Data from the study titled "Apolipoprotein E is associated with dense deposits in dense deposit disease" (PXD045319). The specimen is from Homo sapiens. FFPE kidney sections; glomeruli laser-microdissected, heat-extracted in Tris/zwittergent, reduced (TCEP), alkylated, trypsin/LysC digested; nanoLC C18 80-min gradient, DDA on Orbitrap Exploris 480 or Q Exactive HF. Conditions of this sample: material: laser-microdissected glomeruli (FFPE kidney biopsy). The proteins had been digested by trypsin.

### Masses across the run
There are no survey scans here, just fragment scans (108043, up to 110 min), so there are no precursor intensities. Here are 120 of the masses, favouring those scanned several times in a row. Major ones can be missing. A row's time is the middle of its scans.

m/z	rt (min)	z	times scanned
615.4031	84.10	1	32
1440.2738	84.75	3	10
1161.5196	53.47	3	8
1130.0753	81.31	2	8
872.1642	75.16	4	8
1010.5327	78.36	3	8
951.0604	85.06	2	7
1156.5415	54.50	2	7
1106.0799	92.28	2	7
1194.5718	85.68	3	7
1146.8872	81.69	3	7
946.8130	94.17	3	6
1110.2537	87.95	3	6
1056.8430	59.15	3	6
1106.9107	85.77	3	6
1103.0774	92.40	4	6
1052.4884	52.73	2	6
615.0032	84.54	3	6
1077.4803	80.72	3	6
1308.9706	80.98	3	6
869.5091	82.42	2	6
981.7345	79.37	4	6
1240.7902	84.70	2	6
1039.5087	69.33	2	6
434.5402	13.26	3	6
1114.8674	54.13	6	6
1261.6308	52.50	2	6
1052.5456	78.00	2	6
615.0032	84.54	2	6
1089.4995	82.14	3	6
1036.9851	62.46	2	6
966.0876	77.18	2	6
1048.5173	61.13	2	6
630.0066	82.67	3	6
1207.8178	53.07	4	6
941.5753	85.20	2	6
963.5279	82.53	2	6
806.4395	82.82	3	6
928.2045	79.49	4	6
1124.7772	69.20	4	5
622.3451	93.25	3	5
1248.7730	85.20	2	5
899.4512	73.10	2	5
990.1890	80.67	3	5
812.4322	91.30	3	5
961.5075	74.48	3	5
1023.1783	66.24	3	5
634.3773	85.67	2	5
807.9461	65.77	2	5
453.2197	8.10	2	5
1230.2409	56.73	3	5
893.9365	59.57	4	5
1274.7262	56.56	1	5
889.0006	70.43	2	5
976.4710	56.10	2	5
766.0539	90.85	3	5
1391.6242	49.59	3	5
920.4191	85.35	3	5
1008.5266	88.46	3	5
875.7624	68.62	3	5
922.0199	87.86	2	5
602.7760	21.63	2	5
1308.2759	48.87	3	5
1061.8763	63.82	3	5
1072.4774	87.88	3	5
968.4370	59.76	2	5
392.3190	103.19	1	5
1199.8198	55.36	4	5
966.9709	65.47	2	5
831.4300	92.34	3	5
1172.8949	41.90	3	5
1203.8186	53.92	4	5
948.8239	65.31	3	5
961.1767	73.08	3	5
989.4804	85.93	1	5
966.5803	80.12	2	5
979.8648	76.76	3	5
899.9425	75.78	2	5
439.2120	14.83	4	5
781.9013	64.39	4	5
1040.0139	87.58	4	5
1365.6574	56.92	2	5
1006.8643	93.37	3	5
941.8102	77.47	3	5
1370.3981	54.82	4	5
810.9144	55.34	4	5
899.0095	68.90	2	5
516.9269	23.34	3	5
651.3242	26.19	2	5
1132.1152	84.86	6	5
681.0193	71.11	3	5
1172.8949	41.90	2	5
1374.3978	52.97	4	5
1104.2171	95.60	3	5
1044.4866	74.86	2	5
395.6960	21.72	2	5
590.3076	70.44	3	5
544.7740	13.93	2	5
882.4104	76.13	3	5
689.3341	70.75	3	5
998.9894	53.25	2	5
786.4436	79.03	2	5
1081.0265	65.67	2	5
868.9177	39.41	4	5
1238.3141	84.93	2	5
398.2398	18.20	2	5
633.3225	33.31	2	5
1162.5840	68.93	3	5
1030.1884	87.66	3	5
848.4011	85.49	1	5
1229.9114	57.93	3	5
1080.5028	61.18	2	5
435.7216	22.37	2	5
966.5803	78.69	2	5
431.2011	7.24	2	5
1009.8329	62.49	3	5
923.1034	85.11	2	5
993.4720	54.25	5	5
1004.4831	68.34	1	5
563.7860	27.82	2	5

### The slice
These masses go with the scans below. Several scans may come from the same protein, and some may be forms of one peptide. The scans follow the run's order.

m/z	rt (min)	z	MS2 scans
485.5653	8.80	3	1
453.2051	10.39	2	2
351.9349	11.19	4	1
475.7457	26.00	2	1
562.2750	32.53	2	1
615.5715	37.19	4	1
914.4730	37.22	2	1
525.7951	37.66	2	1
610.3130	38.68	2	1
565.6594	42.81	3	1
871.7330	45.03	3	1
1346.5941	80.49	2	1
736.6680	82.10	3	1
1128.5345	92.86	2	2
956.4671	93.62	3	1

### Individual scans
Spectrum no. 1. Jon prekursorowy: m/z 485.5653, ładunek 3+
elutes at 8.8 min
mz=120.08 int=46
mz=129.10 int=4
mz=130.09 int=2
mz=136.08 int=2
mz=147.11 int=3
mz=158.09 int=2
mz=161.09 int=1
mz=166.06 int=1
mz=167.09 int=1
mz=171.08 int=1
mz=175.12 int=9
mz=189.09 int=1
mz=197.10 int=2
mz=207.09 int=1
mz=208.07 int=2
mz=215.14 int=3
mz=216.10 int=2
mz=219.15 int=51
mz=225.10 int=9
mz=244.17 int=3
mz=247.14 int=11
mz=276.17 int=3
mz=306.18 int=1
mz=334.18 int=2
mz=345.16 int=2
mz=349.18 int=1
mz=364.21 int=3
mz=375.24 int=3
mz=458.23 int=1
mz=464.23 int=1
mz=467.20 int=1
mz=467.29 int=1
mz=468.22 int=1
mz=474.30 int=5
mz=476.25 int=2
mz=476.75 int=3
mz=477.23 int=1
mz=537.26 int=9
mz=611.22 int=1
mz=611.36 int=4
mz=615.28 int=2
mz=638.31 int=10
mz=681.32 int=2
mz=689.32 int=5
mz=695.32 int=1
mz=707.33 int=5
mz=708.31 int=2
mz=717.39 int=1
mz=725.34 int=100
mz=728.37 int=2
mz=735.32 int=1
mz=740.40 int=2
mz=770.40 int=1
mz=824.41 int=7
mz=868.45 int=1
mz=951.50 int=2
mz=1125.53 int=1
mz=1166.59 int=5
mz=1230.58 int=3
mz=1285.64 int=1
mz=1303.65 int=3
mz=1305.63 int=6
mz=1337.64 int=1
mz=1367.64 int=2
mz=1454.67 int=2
Peptide: SHSQM[Oxidation]QEHVSLR [0.90]
From: Collagen alpha-1(VI) chain (COL6A1, P12109)
Matched peaks: y1 (175.12); y3 (375.24); y4 (474.30); y5 (611.36); y5++ (306.18); y6 (740.40); y7 (868.45); y10 (1230.58); y11 (1367.64); b2 (225.10); y1-NH3 (158.09); y8-CH4SO (951.50); y9-H2O (1125.53); y10-CH4SO (1166.59); y11-CH4SO (1303.65); b2-H2O (207.09); a2 (197.10); prec-CH4SO+++ (464.23); prec (1454.67)

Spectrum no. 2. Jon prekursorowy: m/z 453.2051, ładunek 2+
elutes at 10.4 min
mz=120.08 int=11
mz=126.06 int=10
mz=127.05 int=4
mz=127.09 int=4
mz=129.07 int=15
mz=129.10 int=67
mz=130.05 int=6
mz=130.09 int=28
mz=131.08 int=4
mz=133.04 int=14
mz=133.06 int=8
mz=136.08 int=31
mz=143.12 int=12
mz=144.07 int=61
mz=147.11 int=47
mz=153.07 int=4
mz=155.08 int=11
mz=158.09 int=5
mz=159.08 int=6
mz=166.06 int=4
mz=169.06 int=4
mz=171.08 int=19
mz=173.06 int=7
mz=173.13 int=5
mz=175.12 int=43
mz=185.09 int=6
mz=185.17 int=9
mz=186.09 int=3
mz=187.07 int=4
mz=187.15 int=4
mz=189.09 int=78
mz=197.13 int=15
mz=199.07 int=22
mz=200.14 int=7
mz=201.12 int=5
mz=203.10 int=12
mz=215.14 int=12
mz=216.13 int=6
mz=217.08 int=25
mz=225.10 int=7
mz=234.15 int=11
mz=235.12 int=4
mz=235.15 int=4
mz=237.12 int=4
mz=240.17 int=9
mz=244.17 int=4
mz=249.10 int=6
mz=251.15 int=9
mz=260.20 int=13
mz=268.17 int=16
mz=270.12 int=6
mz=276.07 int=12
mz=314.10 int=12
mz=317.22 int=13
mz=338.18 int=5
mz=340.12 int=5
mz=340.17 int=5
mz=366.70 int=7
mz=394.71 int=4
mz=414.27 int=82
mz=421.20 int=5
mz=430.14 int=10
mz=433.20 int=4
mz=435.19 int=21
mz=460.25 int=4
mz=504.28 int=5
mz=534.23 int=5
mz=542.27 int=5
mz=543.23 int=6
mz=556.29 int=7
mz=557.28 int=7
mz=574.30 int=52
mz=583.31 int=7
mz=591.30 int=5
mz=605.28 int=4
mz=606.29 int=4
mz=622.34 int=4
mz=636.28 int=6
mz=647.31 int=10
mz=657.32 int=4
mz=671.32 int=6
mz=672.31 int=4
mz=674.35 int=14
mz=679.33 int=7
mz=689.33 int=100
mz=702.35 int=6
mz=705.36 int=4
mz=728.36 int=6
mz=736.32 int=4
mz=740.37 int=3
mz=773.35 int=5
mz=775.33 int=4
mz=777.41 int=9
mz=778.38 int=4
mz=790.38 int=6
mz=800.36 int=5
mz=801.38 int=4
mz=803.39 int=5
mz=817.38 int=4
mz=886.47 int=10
Peptide: DTDC[Carbamidomethyl]PGIK [0.99]
From: Elafin (PI3, P19957)
Matched peaks: y1 (147.11); y2 (260.20); y3 (317.22); y4 (414.27); y5 (574.30); y6 (689.33); y7 (790.38); b2 (217.08); y1-H2O (129.10); y1-NH3 (130.09); y5-NH3 (557.28); y6-H2O (671.32); y6-NH3 (672.31); y7-NH3 (773.35); b2-H2O (199.07); b3-H2O (314.10); a2 (189.09); int. PGI (268.17); int. DC[Carbamidomethyl]PG (430.14); imm C(cam) (133.04)

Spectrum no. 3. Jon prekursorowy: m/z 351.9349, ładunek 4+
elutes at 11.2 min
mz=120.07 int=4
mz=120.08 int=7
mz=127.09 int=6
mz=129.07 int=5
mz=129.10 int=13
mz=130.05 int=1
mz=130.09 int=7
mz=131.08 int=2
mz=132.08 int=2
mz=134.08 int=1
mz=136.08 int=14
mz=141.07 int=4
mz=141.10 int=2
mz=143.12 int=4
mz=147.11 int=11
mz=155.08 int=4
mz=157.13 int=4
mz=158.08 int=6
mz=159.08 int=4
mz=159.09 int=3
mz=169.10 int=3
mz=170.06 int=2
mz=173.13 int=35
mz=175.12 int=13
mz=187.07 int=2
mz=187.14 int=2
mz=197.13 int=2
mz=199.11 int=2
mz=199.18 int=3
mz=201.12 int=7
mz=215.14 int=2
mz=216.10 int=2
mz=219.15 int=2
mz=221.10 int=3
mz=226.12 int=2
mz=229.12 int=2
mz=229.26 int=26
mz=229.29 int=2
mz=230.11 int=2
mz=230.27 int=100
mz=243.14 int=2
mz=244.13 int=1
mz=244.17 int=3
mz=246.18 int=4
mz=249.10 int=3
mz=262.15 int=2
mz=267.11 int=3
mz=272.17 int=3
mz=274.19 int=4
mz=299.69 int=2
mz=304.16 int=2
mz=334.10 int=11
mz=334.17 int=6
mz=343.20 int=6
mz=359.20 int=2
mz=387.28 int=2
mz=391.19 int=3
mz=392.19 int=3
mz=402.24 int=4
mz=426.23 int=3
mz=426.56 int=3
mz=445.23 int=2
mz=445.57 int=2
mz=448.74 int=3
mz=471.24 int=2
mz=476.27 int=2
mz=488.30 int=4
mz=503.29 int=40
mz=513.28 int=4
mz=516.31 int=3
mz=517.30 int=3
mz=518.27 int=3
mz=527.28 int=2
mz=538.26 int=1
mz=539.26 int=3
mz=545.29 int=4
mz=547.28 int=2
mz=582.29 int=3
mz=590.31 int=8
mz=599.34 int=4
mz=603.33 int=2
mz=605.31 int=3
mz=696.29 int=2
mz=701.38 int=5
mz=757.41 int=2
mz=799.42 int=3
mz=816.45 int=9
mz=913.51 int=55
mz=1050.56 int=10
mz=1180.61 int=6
Peptide: AGPEHPAMVRPSR [0.99]
From: Ras-interacting protein 1 (RASIP1, Q5U651)
Matched peaks: y1 (175.12); y2 (262.15); y3 (359.20); y7 (816.45); y8 (913.51); y9 (1050.56); y10++ (590.31); y11+++ (426.23); y12+++ (445.23); b2 (129.07); b3 (226.12); y7-NH3 (799.42); y8-NH3++ (448.74)

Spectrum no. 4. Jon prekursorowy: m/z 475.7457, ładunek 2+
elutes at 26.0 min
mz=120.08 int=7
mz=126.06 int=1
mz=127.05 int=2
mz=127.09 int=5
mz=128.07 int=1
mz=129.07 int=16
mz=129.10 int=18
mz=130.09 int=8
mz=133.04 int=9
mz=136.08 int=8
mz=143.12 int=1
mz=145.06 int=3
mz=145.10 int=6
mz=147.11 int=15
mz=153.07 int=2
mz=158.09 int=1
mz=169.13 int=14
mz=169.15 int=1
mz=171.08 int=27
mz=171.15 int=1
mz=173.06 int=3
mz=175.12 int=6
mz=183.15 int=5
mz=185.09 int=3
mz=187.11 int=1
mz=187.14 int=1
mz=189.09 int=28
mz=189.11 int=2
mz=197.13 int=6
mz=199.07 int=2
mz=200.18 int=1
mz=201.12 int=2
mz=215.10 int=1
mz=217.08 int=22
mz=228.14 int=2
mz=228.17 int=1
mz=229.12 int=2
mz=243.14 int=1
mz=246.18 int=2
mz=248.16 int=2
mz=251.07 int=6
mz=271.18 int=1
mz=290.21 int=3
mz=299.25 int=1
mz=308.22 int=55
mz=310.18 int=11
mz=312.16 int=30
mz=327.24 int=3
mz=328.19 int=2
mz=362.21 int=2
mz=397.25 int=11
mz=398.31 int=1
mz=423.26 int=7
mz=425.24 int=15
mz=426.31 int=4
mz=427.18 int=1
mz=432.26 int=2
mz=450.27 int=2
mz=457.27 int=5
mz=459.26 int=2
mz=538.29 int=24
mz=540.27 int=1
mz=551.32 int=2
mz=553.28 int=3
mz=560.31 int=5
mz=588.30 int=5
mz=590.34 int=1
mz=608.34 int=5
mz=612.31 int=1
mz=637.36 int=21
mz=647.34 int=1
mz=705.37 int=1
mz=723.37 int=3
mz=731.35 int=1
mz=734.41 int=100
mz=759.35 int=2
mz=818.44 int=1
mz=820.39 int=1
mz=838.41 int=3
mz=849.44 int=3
Peptide: TDPVDIYK [0.99]
From: Ras GTPase-activating-like protein IQGAP1 (IQGAP1, P46940)
Matched peaks: y1 (147.11); y2 (310.18); y3 (423.26); y4 (538.29); y5 (637.36); y6 (734.41); y7 (849.44); b2 (217.08); y1-H2O (129.10); y1-NH3 (130.09); b2-H2O (199.07); a2 (189.09); int. PV-CO (169.13); int. VD-CO (187.11); int. PV (197.13); int. DI-CO (201.12); int. VD (215.10); int. DI (229.12); int. DPV (312.16); int. VDI (328.19); int. PVDI (425.24); int. DPVD (427.18); int. PVDIY (588.30); imm Y (136.08)

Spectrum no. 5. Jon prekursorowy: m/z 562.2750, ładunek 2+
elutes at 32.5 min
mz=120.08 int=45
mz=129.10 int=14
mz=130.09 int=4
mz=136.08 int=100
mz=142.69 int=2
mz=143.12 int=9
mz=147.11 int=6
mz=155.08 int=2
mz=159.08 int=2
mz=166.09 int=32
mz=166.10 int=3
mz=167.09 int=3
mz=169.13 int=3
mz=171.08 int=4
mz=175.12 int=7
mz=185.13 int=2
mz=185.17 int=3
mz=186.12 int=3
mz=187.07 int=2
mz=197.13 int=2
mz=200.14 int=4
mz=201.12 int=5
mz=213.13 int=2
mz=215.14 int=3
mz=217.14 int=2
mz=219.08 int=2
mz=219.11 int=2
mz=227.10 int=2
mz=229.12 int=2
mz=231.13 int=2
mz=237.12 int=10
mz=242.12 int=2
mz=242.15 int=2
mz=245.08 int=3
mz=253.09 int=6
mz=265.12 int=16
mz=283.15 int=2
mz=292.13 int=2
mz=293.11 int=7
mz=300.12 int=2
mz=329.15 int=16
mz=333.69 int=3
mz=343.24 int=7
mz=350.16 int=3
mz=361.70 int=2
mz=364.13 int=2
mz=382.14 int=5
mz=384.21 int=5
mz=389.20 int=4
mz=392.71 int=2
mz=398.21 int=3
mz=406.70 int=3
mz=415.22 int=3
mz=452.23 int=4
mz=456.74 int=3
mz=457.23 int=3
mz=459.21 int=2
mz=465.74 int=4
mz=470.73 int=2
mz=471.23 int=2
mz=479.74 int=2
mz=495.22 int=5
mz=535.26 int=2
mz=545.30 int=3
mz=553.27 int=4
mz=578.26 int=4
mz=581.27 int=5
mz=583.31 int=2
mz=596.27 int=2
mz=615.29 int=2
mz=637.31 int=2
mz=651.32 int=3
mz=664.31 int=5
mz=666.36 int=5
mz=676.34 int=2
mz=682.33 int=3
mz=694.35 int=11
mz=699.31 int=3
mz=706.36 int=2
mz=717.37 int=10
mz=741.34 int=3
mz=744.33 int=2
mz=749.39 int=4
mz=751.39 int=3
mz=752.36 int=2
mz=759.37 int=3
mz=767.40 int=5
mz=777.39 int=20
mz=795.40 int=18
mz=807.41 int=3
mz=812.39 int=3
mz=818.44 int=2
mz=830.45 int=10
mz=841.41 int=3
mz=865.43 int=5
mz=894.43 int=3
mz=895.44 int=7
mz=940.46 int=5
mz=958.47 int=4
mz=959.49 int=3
Peptide: AKHDELTYF [0.99]
From: Cystatin-B (CSTB, P04080)
Matched peaks: y1 (166.09); y2 (329.15); b2 (200.14); b4 (452.23); b5 (581.27); b6 (694.35); b7 (795.40); b7++ (398.21); b8 (958.47); b8++ (479.74); b6-H2O (676.34); b7-H2O (777.39); b7-H2O++ (389.20); b8-H2O (940.46); b8-H2O++ (470.73); b8-NH3++ (471.23); a6 (666.36); a7 (767.40); prec-H2O++ (553.27); int. LT-H2O (197.13); int. LT (215.14); int. TY-CO (237.12); int. DE (245.08); int. HD (253.09); int. TY (265.12); int. HDE (382.14); int. DELT (459.21); int. HDEL (495.22); imm F (120.08); imm Y (136.08)

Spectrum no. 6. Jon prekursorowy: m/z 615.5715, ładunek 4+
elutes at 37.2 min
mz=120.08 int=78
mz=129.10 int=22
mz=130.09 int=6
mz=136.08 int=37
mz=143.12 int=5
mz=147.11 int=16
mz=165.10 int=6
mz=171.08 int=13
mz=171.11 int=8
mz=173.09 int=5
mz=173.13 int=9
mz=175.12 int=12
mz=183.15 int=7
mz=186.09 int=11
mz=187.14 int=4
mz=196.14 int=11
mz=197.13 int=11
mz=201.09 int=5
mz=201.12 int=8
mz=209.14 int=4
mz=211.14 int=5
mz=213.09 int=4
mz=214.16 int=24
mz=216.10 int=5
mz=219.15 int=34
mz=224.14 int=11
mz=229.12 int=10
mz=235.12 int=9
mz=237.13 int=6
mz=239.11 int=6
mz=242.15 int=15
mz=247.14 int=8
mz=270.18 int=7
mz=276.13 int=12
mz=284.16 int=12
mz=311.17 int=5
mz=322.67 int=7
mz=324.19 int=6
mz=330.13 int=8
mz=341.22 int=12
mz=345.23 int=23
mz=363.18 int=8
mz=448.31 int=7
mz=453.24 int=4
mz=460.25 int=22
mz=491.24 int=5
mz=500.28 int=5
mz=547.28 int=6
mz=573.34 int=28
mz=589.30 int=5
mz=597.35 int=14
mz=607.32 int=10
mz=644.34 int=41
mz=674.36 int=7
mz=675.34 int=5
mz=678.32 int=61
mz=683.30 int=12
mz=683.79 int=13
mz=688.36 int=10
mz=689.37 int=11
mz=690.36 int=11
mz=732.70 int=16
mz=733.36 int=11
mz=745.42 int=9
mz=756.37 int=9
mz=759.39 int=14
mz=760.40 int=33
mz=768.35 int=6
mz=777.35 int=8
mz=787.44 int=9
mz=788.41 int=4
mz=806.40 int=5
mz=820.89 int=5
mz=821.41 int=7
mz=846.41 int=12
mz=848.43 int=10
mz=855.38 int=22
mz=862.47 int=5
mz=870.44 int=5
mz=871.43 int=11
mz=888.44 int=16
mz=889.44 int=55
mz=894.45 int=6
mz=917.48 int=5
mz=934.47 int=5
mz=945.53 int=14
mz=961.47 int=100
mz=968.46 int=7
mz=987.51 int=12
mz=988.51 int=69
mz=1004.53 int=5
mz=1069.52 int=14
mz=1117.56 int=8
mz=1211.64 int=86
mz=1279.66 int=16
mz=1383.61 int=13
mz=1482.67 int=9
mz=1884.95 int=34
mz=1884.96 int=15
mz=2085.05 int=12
Peptide: VFQSLPHENKPLTLSNYQTN[Deamidated]K [0.85]; or VFQSLPHENKPLTLSNYQ[Deamidated]TNK [0.10]
From: Cystatin-B (CSTB, P04080)
Matched peaks for the first candidate: y1 (147.11); y4 (491.24); y6 (768.35); y7 (855.38); y8 (968.46); y9 (1069.52); y11 (1279.66); y15++ (894.45); y16 (1884.95); y18 (2085.05); b2 (247.14); y1-H2O (129.10); y1-NH3 (130.09); y3-H2O++ (173.09); y16-NH3++ (934.47); a2 (219.15); imm F (120.08); imm Y (136.08)

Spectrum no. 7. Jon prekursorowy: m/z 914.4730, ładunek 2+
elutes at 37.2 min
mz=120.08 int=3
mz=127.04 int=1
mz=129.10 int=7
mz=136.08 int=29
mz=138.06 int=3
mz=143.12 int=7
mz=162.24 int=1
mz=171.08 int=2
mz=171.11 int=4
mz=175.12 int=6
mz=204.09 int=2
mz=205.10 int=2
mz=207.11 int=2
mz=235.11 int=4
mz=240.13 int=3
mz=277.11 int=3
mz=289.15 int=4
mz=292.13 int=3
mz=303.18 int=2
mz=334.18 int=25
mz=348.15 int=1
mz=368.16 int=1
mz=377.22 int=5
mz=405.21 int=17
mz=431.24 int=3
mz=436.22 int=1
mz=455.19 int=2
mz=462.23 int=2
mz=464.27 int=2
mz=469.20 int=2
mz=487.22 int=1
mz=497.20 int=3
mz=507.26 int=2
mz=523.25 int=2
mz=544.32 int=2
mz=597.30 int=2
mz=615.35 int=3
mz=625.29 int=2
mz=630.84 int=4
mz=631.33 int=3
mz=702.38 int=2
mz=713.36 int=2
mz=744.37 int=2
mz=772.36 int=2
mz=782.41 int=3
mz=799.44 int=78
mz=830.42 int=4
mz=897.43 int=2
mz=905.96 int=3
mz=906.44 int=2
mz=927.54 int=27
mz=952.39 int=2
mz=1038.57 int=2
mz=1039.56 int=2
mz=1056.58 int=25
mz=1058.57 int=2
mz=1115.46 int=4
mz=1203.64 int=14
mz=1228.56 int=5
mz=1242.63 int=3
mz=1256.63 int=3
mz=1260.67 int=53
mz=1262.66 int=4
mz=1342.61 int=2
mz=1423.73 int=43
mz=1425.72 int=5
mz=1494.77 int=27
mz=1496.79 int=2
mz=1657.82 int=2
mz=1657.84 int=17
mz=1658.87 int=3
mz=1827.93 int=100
Peptide: GIYAYGFEKPSAIQQR [0.99]
From: Eukaryotic initiation factor 4A-I (EIF4A1, P60842) (or a close relative)
Matched peaks: y1 (175.12); y2 (303.18); y3 (431.24); y4 (544.32); y5 (615.35); y6 (702.38); y7 (799.44); y8 (927.54); y8++ (464.27); y9 (1056.58); y10 (1203.64); y11 (1260.67); y11++ (630.84); y12 (1423.73); y13 (1494.77); y14 (1657.84); b2 (171.11); b3 (334.18); b4 (405.21); b6 (625.29); b7 (772.36); y7-NH3 (782.41); y9-H2O (1038.57); y9-NH3 (1039.56); a2 (143.12); a4 (377.22); a7 (744.37); prec-NH3++ (905.96); prec (1827.93); int. GF (205.10); int. YA-CO (207.11); int. YA (235.11); int. AYG (292.13); int. YGF (368.16); int. YAYG (455.19); int. YGFE (497.20); imm F (120.08); imm Y (136.08)

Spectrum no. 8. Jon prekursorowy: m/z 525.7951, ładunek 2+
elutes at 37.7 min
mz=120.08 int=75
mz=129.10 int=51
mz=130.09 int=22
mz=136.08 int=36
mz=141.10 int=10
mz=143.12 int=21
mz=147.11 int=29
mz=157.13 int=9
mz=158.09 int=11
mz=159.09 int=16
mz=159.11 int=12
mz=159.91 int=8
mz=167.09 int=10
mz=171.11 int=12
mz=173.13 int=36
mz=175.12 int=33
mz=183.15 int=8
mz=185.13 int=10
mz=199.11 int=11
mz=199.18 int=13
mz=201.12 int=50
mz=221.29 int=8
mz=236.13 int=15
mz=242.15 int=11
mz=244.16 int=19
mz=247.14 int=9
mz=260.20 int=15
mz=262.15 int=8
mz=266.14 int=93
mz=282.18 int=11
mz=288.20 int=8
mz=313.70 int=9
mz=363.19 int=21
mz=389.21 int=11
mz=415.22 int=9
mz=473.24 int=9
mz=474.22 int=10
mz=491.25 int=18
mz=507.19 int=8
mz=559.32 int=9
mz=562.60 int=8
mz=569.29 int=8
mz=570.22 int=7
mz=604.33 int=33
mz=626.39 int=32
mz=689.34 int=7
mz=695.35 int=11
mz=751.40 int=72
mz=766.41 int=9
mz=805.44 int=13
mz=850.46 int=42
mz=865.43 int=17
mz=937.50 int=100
Peptide: ISVFIQTDK [0.99]
From: CD109 antigen (CD109, Q6YHK3)
Matched peaks: y1 (147.11); y3 (363.19); y4 (491.25); y5 (604.33); y6 (751.40); y7 (850.46); y8 (937.50); b2 (201.12); y1-H2O (129.10); y1-NH3 (130.09); y4-H2O (473.24); y4-NH3 (474.22); b3-H2O (282.18); a2 (173.13); int. IQ (242.15); int. VF (247.14); imm F (120.08)

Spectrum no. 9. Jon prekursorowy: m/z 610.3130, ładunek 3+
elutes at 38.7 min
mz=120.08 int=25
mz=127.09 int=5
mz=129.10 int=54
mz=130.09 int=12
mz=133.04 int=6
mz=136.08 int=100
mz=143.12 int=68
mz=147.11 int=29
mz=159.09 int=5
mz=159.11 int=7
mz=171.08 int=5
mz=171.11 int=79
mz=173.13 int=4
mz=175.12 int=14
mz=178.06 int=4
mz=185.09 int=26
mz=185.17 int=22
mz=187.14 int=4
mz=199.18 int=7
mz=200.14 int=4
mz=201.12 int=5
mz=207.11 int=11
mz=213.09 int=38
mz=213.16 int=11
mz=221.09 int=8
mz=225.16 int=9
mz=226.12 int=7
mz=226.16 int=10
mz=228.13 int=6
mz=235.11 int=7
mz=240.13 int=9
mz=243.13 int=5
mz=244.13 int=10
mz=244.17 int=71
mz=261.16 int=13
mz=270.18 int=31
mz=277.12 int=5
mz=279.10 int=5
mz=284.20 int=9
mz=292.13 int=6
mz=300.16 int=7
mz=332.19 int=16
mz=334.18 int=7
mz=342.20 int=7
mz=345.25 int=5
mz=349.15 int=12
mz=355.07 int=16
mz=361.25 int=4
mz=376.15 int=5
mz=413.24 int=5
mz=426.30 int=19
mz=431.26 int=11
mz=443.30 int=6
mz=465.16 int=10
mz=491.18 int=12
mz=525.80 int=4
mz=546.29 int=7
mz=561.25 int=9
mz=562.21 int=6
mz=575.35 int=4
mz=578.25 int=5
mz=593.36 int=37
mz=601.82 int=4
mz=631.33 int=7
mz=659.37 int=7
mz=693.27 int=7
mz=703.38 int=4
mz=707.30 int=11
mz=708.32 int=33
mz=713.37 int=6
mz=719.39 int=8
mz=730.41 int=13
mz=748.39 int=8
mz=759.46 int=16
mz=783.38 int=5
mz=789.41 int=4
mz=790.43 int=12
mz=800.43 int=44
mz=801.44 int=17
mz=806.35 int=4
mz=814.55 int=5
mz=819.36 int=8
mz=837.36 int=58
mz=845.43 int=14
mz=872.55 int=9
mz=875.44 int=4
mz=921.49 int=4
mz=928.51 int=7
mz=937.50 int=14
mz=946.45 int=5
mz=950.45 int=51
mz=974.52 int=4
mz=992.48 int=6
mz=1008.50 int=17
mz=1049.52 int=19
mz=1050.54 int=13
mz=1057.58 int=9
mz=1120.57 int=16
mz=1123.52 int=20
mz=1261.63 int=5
Compared with scan 7, the neutral mass is about 0.99 Da heavier. The peaks in common include that scan's b2, b3 and y1. Shifted by that mass: scan 7's y6 to 703.38, y7 to 800.43, y8 to 928.51, y9 to 1057.58, y11 to 1261.63.
Peptide: GIYAYGFEKPSAIQQ[Deamidated]R [0.65]; or GIYAYGFEKPSAIQ[Deamidated]QR [0.35]
From: Eukaryotic initiation factor 4A-I (EIF4A1, P60842) (or a close relative)
Matched peaks for the first candidate: y1 (175.12); y6 (703.38); y7 (800.43); y8 (928.51); y9 (1057.58); y11 (1261.63); y11++ (631.33); y13++ (748.39); b2 (171.11); b3 (334.18); y5-NH3++ (300.16); a2 (143.12); int. AYG (292.13); imm F (120.08); imm Y (136.08)

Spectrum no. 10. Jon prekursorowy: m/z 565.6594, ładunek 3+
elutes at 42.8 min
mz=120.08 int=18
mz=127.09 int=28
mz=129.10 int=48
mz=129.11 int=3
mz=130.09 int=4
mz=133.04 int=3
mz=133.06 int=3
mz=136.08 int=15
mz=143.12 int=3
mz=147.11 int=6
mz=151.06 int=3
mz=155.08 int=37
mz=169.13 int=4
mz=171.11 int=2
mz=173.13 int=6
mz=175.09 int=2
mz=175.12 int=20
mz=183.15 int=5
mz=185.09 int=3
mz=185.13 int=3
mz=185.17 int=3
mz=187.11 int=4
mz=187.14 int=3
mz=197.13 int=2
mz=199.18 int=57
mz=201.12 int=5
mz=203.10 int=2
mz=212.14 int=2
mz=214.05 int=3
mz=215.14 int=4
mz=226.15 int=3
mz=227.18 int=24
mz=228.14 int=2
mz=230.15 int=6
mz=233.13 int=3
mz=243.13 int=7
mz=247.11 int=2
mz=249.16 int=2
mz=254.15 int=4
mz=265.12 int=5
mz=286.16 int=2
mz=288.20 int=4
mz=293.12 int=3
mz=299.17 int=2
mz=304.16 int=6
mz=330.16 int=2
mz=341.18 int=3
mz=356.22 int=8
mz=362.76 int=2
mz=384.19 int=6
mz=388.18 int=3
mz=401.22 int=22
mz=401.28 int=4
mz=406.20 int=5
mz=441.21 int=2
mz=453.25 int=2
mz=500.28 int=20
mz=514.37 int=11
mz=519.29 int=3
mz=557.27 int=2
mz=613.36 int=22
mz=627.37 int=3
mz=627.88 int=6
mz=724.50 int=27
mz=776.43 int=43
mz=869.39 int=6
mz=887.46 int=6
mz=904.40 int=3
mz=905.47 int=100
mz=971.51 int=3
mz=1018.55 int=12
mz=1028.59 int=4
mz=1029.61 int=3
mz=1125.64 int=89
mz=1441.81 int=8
Peptide: GPVSTKPGSC[Carbamidomethyl]PIILIR [0.99]
From: Elafin (PI3, P19957)
Matched peaks: y1 (175.12); y2 (288.20); y3 (401.28); y4 (514.37); y6 (724.50); y6++ (362.76); y9 (1028.59); y10 (1125.64); y11++ (627.37); y13 (1441.81); b2 (155.08); b3 (254.15); b4 (341.18); a2 (127.09); a3 (226.15); imm R (129.11); imm C(cam) (133.04)

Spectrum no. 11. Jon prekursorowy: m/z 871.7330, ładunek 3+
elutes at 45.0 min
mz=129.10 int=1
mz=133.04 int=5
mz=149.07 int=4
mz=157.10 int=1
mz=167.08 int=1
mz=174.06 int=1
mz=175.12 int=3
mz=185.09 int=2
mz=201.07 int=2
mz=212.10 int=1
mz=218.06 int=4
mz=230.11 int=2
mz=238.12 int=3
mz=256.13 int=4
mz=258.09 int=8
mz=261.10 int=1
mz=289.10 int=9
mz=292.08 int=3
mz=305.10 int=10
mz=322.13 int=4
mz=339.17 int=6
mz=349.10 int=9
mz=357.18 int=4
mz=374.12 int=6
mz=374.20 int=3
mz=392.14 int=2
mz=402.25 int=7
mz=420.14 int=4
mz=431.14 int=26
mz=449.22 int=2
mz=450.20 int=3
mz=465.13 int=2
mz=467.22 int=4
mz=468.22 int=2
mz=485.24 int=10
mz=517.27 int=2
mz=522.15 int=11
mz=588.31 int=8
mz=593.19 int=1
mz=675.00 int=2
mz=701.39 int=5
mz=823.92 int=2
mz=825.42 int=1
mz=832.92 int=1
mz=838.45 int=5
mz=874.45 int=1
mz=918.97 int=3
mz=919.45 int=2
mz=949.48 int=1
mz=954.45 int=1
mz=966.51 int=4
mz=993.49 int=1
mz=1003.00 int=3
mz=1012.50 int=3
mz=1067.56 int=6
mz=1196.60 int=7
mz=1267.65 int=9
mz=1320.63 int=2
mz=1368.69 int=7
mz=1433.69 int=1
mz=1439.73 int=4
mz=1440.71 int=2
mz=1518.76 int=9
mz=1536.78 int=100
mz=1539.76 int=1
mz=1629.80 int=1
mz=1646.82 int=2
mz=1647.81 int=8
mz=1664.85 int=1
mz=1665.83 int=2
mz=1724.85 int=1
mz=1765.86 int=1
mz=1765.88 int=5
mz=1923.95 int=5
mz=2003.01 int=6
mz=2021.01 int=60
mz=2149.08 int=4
Peptide: [Acetyl]-MMC[Carbamidomethyl]GAPSATQPATAETQHIADQVR [0.99]
From: Cystatin-B (CSTB, P04080)
Matched peaks: y1 (175.12); y3 (402.25); y4 (517.27); y5 (588.31); y6 (701.39); y7 (838.45); y8 (966.51); y9 (1067.56); y10 (1196.60); y11 (1267.65); y12 (1368.69); y13 (1439.73); y14 (1536.78); y15 (1664.85); y15++ (832.92); y16 (1765.88); y17++ (918.97); y18 (1923.95); y19 (2021.01); y21 (2149.08); b1 (174.06); b2 (305.10); b3 (465.13); b4 (522.15); b5 (593.19); y8-NH3 (949.48); y14-H2O (1518.76); y15-H2O (1646.82); y15-NH3 (1647.81); y15-H2O++ (823.92); y16-H2O++ (874.45); y19-H2O (2003.01); int. PS-CO (157.10); int. PS-H2O (167.08); int. PS (185.09); int. TQ-H2O (212.10); int. C[Carbamidomethyl]G (218.06); int. TQ (230.11); int. APS-H2O (238.12); int. APS (256.13); int. C[Carbamidomethyl]GA (289.10); int. MC[Carbamidomethyl] (292.08); int. MC[Carbamidomethyl]G (349.10); int. PSAT (357.18); int. MC[Carbamidomethyl]GA (420.14); int. PSATQ (485.24); imm C(cam) (133.04)

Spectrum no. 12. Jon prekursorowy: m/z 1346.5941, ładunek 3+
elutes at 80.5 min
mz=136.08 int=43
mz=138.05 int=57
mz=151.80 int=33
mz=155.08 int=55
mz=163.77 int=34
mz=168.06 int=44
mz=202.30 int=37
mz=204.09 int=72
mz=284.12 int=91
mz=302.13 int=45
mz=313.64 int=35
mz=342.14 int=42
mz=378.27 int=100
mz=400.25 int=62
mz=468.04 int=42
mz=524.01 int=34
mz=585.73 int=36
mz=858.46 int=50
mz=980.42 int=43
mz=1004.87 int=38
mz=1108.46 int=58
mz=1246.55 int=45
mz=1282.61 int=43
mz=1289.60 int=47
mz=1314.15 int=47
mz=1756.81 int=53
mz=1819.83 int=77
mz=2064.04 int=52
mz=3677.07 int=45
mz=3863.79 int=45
Peptide: ETVISSDSSPAVEN[Deamidated]EHPQETPESNNSVYTSFM[Oxidation]KSHR [0.20]; or YISTTQIAC[Carbamidomethyl]NHM[Oxidation]NTDSLATDSSPTHKPWSVC[Carbamidomethyl]LDDR [0.10]; or ETVISSDSSPAVENEHPQETPESNNSVYTSFM[Oxidation]KSHR via the M+1 peak [0.05]
From: 5'-AMP-activated protein kinase subunit gamma-1 (PRKAG1, P54619), if the peptide is right
Matched peaks for the first candidate: y21++ (1246.55); imm Y (136.08)

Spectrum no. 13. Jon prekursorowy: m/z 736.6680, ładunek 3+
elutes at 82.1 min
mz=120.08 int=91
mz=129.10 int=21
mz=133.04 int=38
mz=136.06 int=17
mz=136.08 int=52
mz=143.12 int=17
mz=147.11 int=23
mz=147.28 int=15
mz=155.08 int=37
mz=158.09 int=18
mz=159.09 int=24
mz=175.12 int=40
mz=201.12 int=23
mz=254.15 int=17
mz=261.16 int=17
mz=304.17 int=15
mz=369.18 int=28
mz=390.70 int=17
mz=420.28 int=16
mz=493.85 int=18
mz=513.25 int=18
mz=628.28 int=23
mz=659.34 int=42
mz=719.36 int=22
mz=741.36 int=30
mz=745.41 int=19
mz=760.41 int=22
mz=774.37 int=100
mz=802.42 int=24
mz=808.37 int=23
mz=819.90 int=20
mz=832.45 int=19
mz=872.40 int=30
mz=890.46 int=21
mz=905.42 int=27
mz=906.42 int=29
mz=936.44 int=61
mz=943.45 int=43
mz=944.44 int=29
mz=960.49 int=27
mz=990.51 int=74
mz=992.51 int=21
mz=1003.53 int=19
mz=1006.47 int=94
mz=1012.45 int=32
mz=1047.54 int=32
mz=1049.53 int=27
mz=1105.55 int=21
Peptide: DIFHDLMAC[Carbamidomethyl]VTMDNLQER [0.99]
From: SLIT-ROBO Rho GTPase-activating protein 2 (SRGAP2, O75044)
Matched peaks: y1 (175.12); y2 (304.17); y5 (659.34); y6 (774.37); y7 (905.42); y8 (1006.47); y9 (1105.55); b4 (513.25); b5 (628.28); b6 (741.36); b7 (872.40); b8 (943.45); y1-NH3 (158.09); a2 (201.12); imm F (120.08); imm C(cam) (133.04); y7 iso1 (906.42)
Further peaks fit a co-eluting peptide: NFHVFYQLLSGASEELLNK (3+), giving y1 (147.11); y2 (261.16); y6 (745.41); b6 (808.37); b7 (936.44); y10 (1047.54)

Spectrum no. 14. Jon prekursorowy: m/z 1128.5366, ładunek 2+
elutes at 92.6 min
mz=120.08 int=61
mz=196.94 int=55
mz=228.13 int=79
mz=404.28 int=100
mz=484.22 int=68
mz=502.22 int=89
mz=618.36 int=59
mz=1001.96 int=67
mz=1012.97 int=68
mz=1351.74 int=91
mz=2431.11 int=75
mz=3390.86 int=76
Peptide: unknown

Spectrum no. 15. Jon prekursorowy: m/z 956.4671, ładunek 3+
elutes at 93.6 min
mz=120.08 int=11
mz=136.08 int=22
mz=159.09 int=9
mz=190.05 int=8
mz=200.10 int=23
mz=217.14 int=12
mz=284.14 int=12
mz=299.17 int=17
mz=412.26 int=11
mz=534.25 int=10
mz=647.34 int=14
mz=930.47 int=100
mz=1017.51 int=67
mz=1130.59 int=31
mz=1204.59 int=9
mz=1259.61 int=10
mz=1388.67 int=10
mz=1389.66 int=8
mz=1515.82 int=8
Peptide: AQVLVNQFWETYEELSPWIEETR [0.90]
From: Microtubule-actin cross-linking factor 1, isoforms 1/2/3/4/5 (MACF1, Q9UPN3)
Matched peaks: y4 (534.25); y5 (647.34); y7 (930.47); y8 (1017.51); y9 (1130.59); y11 (1388.67); b2 (200.10); b3 (299.17); b4 (412.26); int. PW (284.14); imm F (120.08); imm Y (136.08); imm W (159.09)

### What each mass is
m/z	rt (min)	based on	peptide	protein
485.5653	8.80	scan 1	SHSQM[Oxidation]QEHVSLR	COL6A1
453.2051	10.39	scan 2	DTDC[Carbamidomethyl]PGIK	PI3
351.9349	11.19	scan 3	AGPEHPAMVRPSR	RASIP1
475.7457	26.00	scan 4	TDPVDIYK	IQGAP1
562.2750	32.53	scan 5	AKHDELTYF	CSTB
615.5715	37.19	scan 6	VFQSLPHENKPLTLSNYQTN[Deamidated]K (site uncertain)	CSTB
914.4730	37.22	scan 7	GIYAYGFEKPSAIQQR	EIF4A1 (or a close relative)
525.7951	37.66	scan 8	ISVFIQTDK	CD109
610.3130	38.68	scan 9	GIYAYGFEKPSAIQQ[Deamidated]R (site uncertain)	EIF4A1 (or a close relative)
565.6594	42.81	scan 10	GPVSTKPGSC[Carbamidomethyl]PIILIR	PI3
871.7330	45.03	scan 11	[Acetyl]-MMC[Carbamidomethyl]GAPSATQPATAETQHIADQVR	CSTB
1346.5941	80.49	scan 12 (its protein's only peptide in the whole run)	ETVISSDSSPAVEN[Deamidated]EHPQETPESNNSVYTSFM[Oxidation]KSHR (only a guess)	PRKAG1, if the peptide is right (rests on one peptide)
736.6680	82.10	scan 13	DIFHDLMAC[Carbamidomethyl]VTMDNLQER	SRGAP2
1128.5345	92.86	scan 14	unlabelled	-
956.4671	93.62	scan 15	AQVLVNQFWETYEELSPWIEETR	MACF1

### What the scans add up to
- Scans 2 and 10: 2 peptides of Elafin (PI3, P19957). These scans cover residues 67-82 and 95-102 of its 117 residues.
- Scans 5, 6 and 11: 3 peptides of Cystatin-B (CSTB, P04080). These scans cover residues 1-24 and 69-98 of its 98 residues.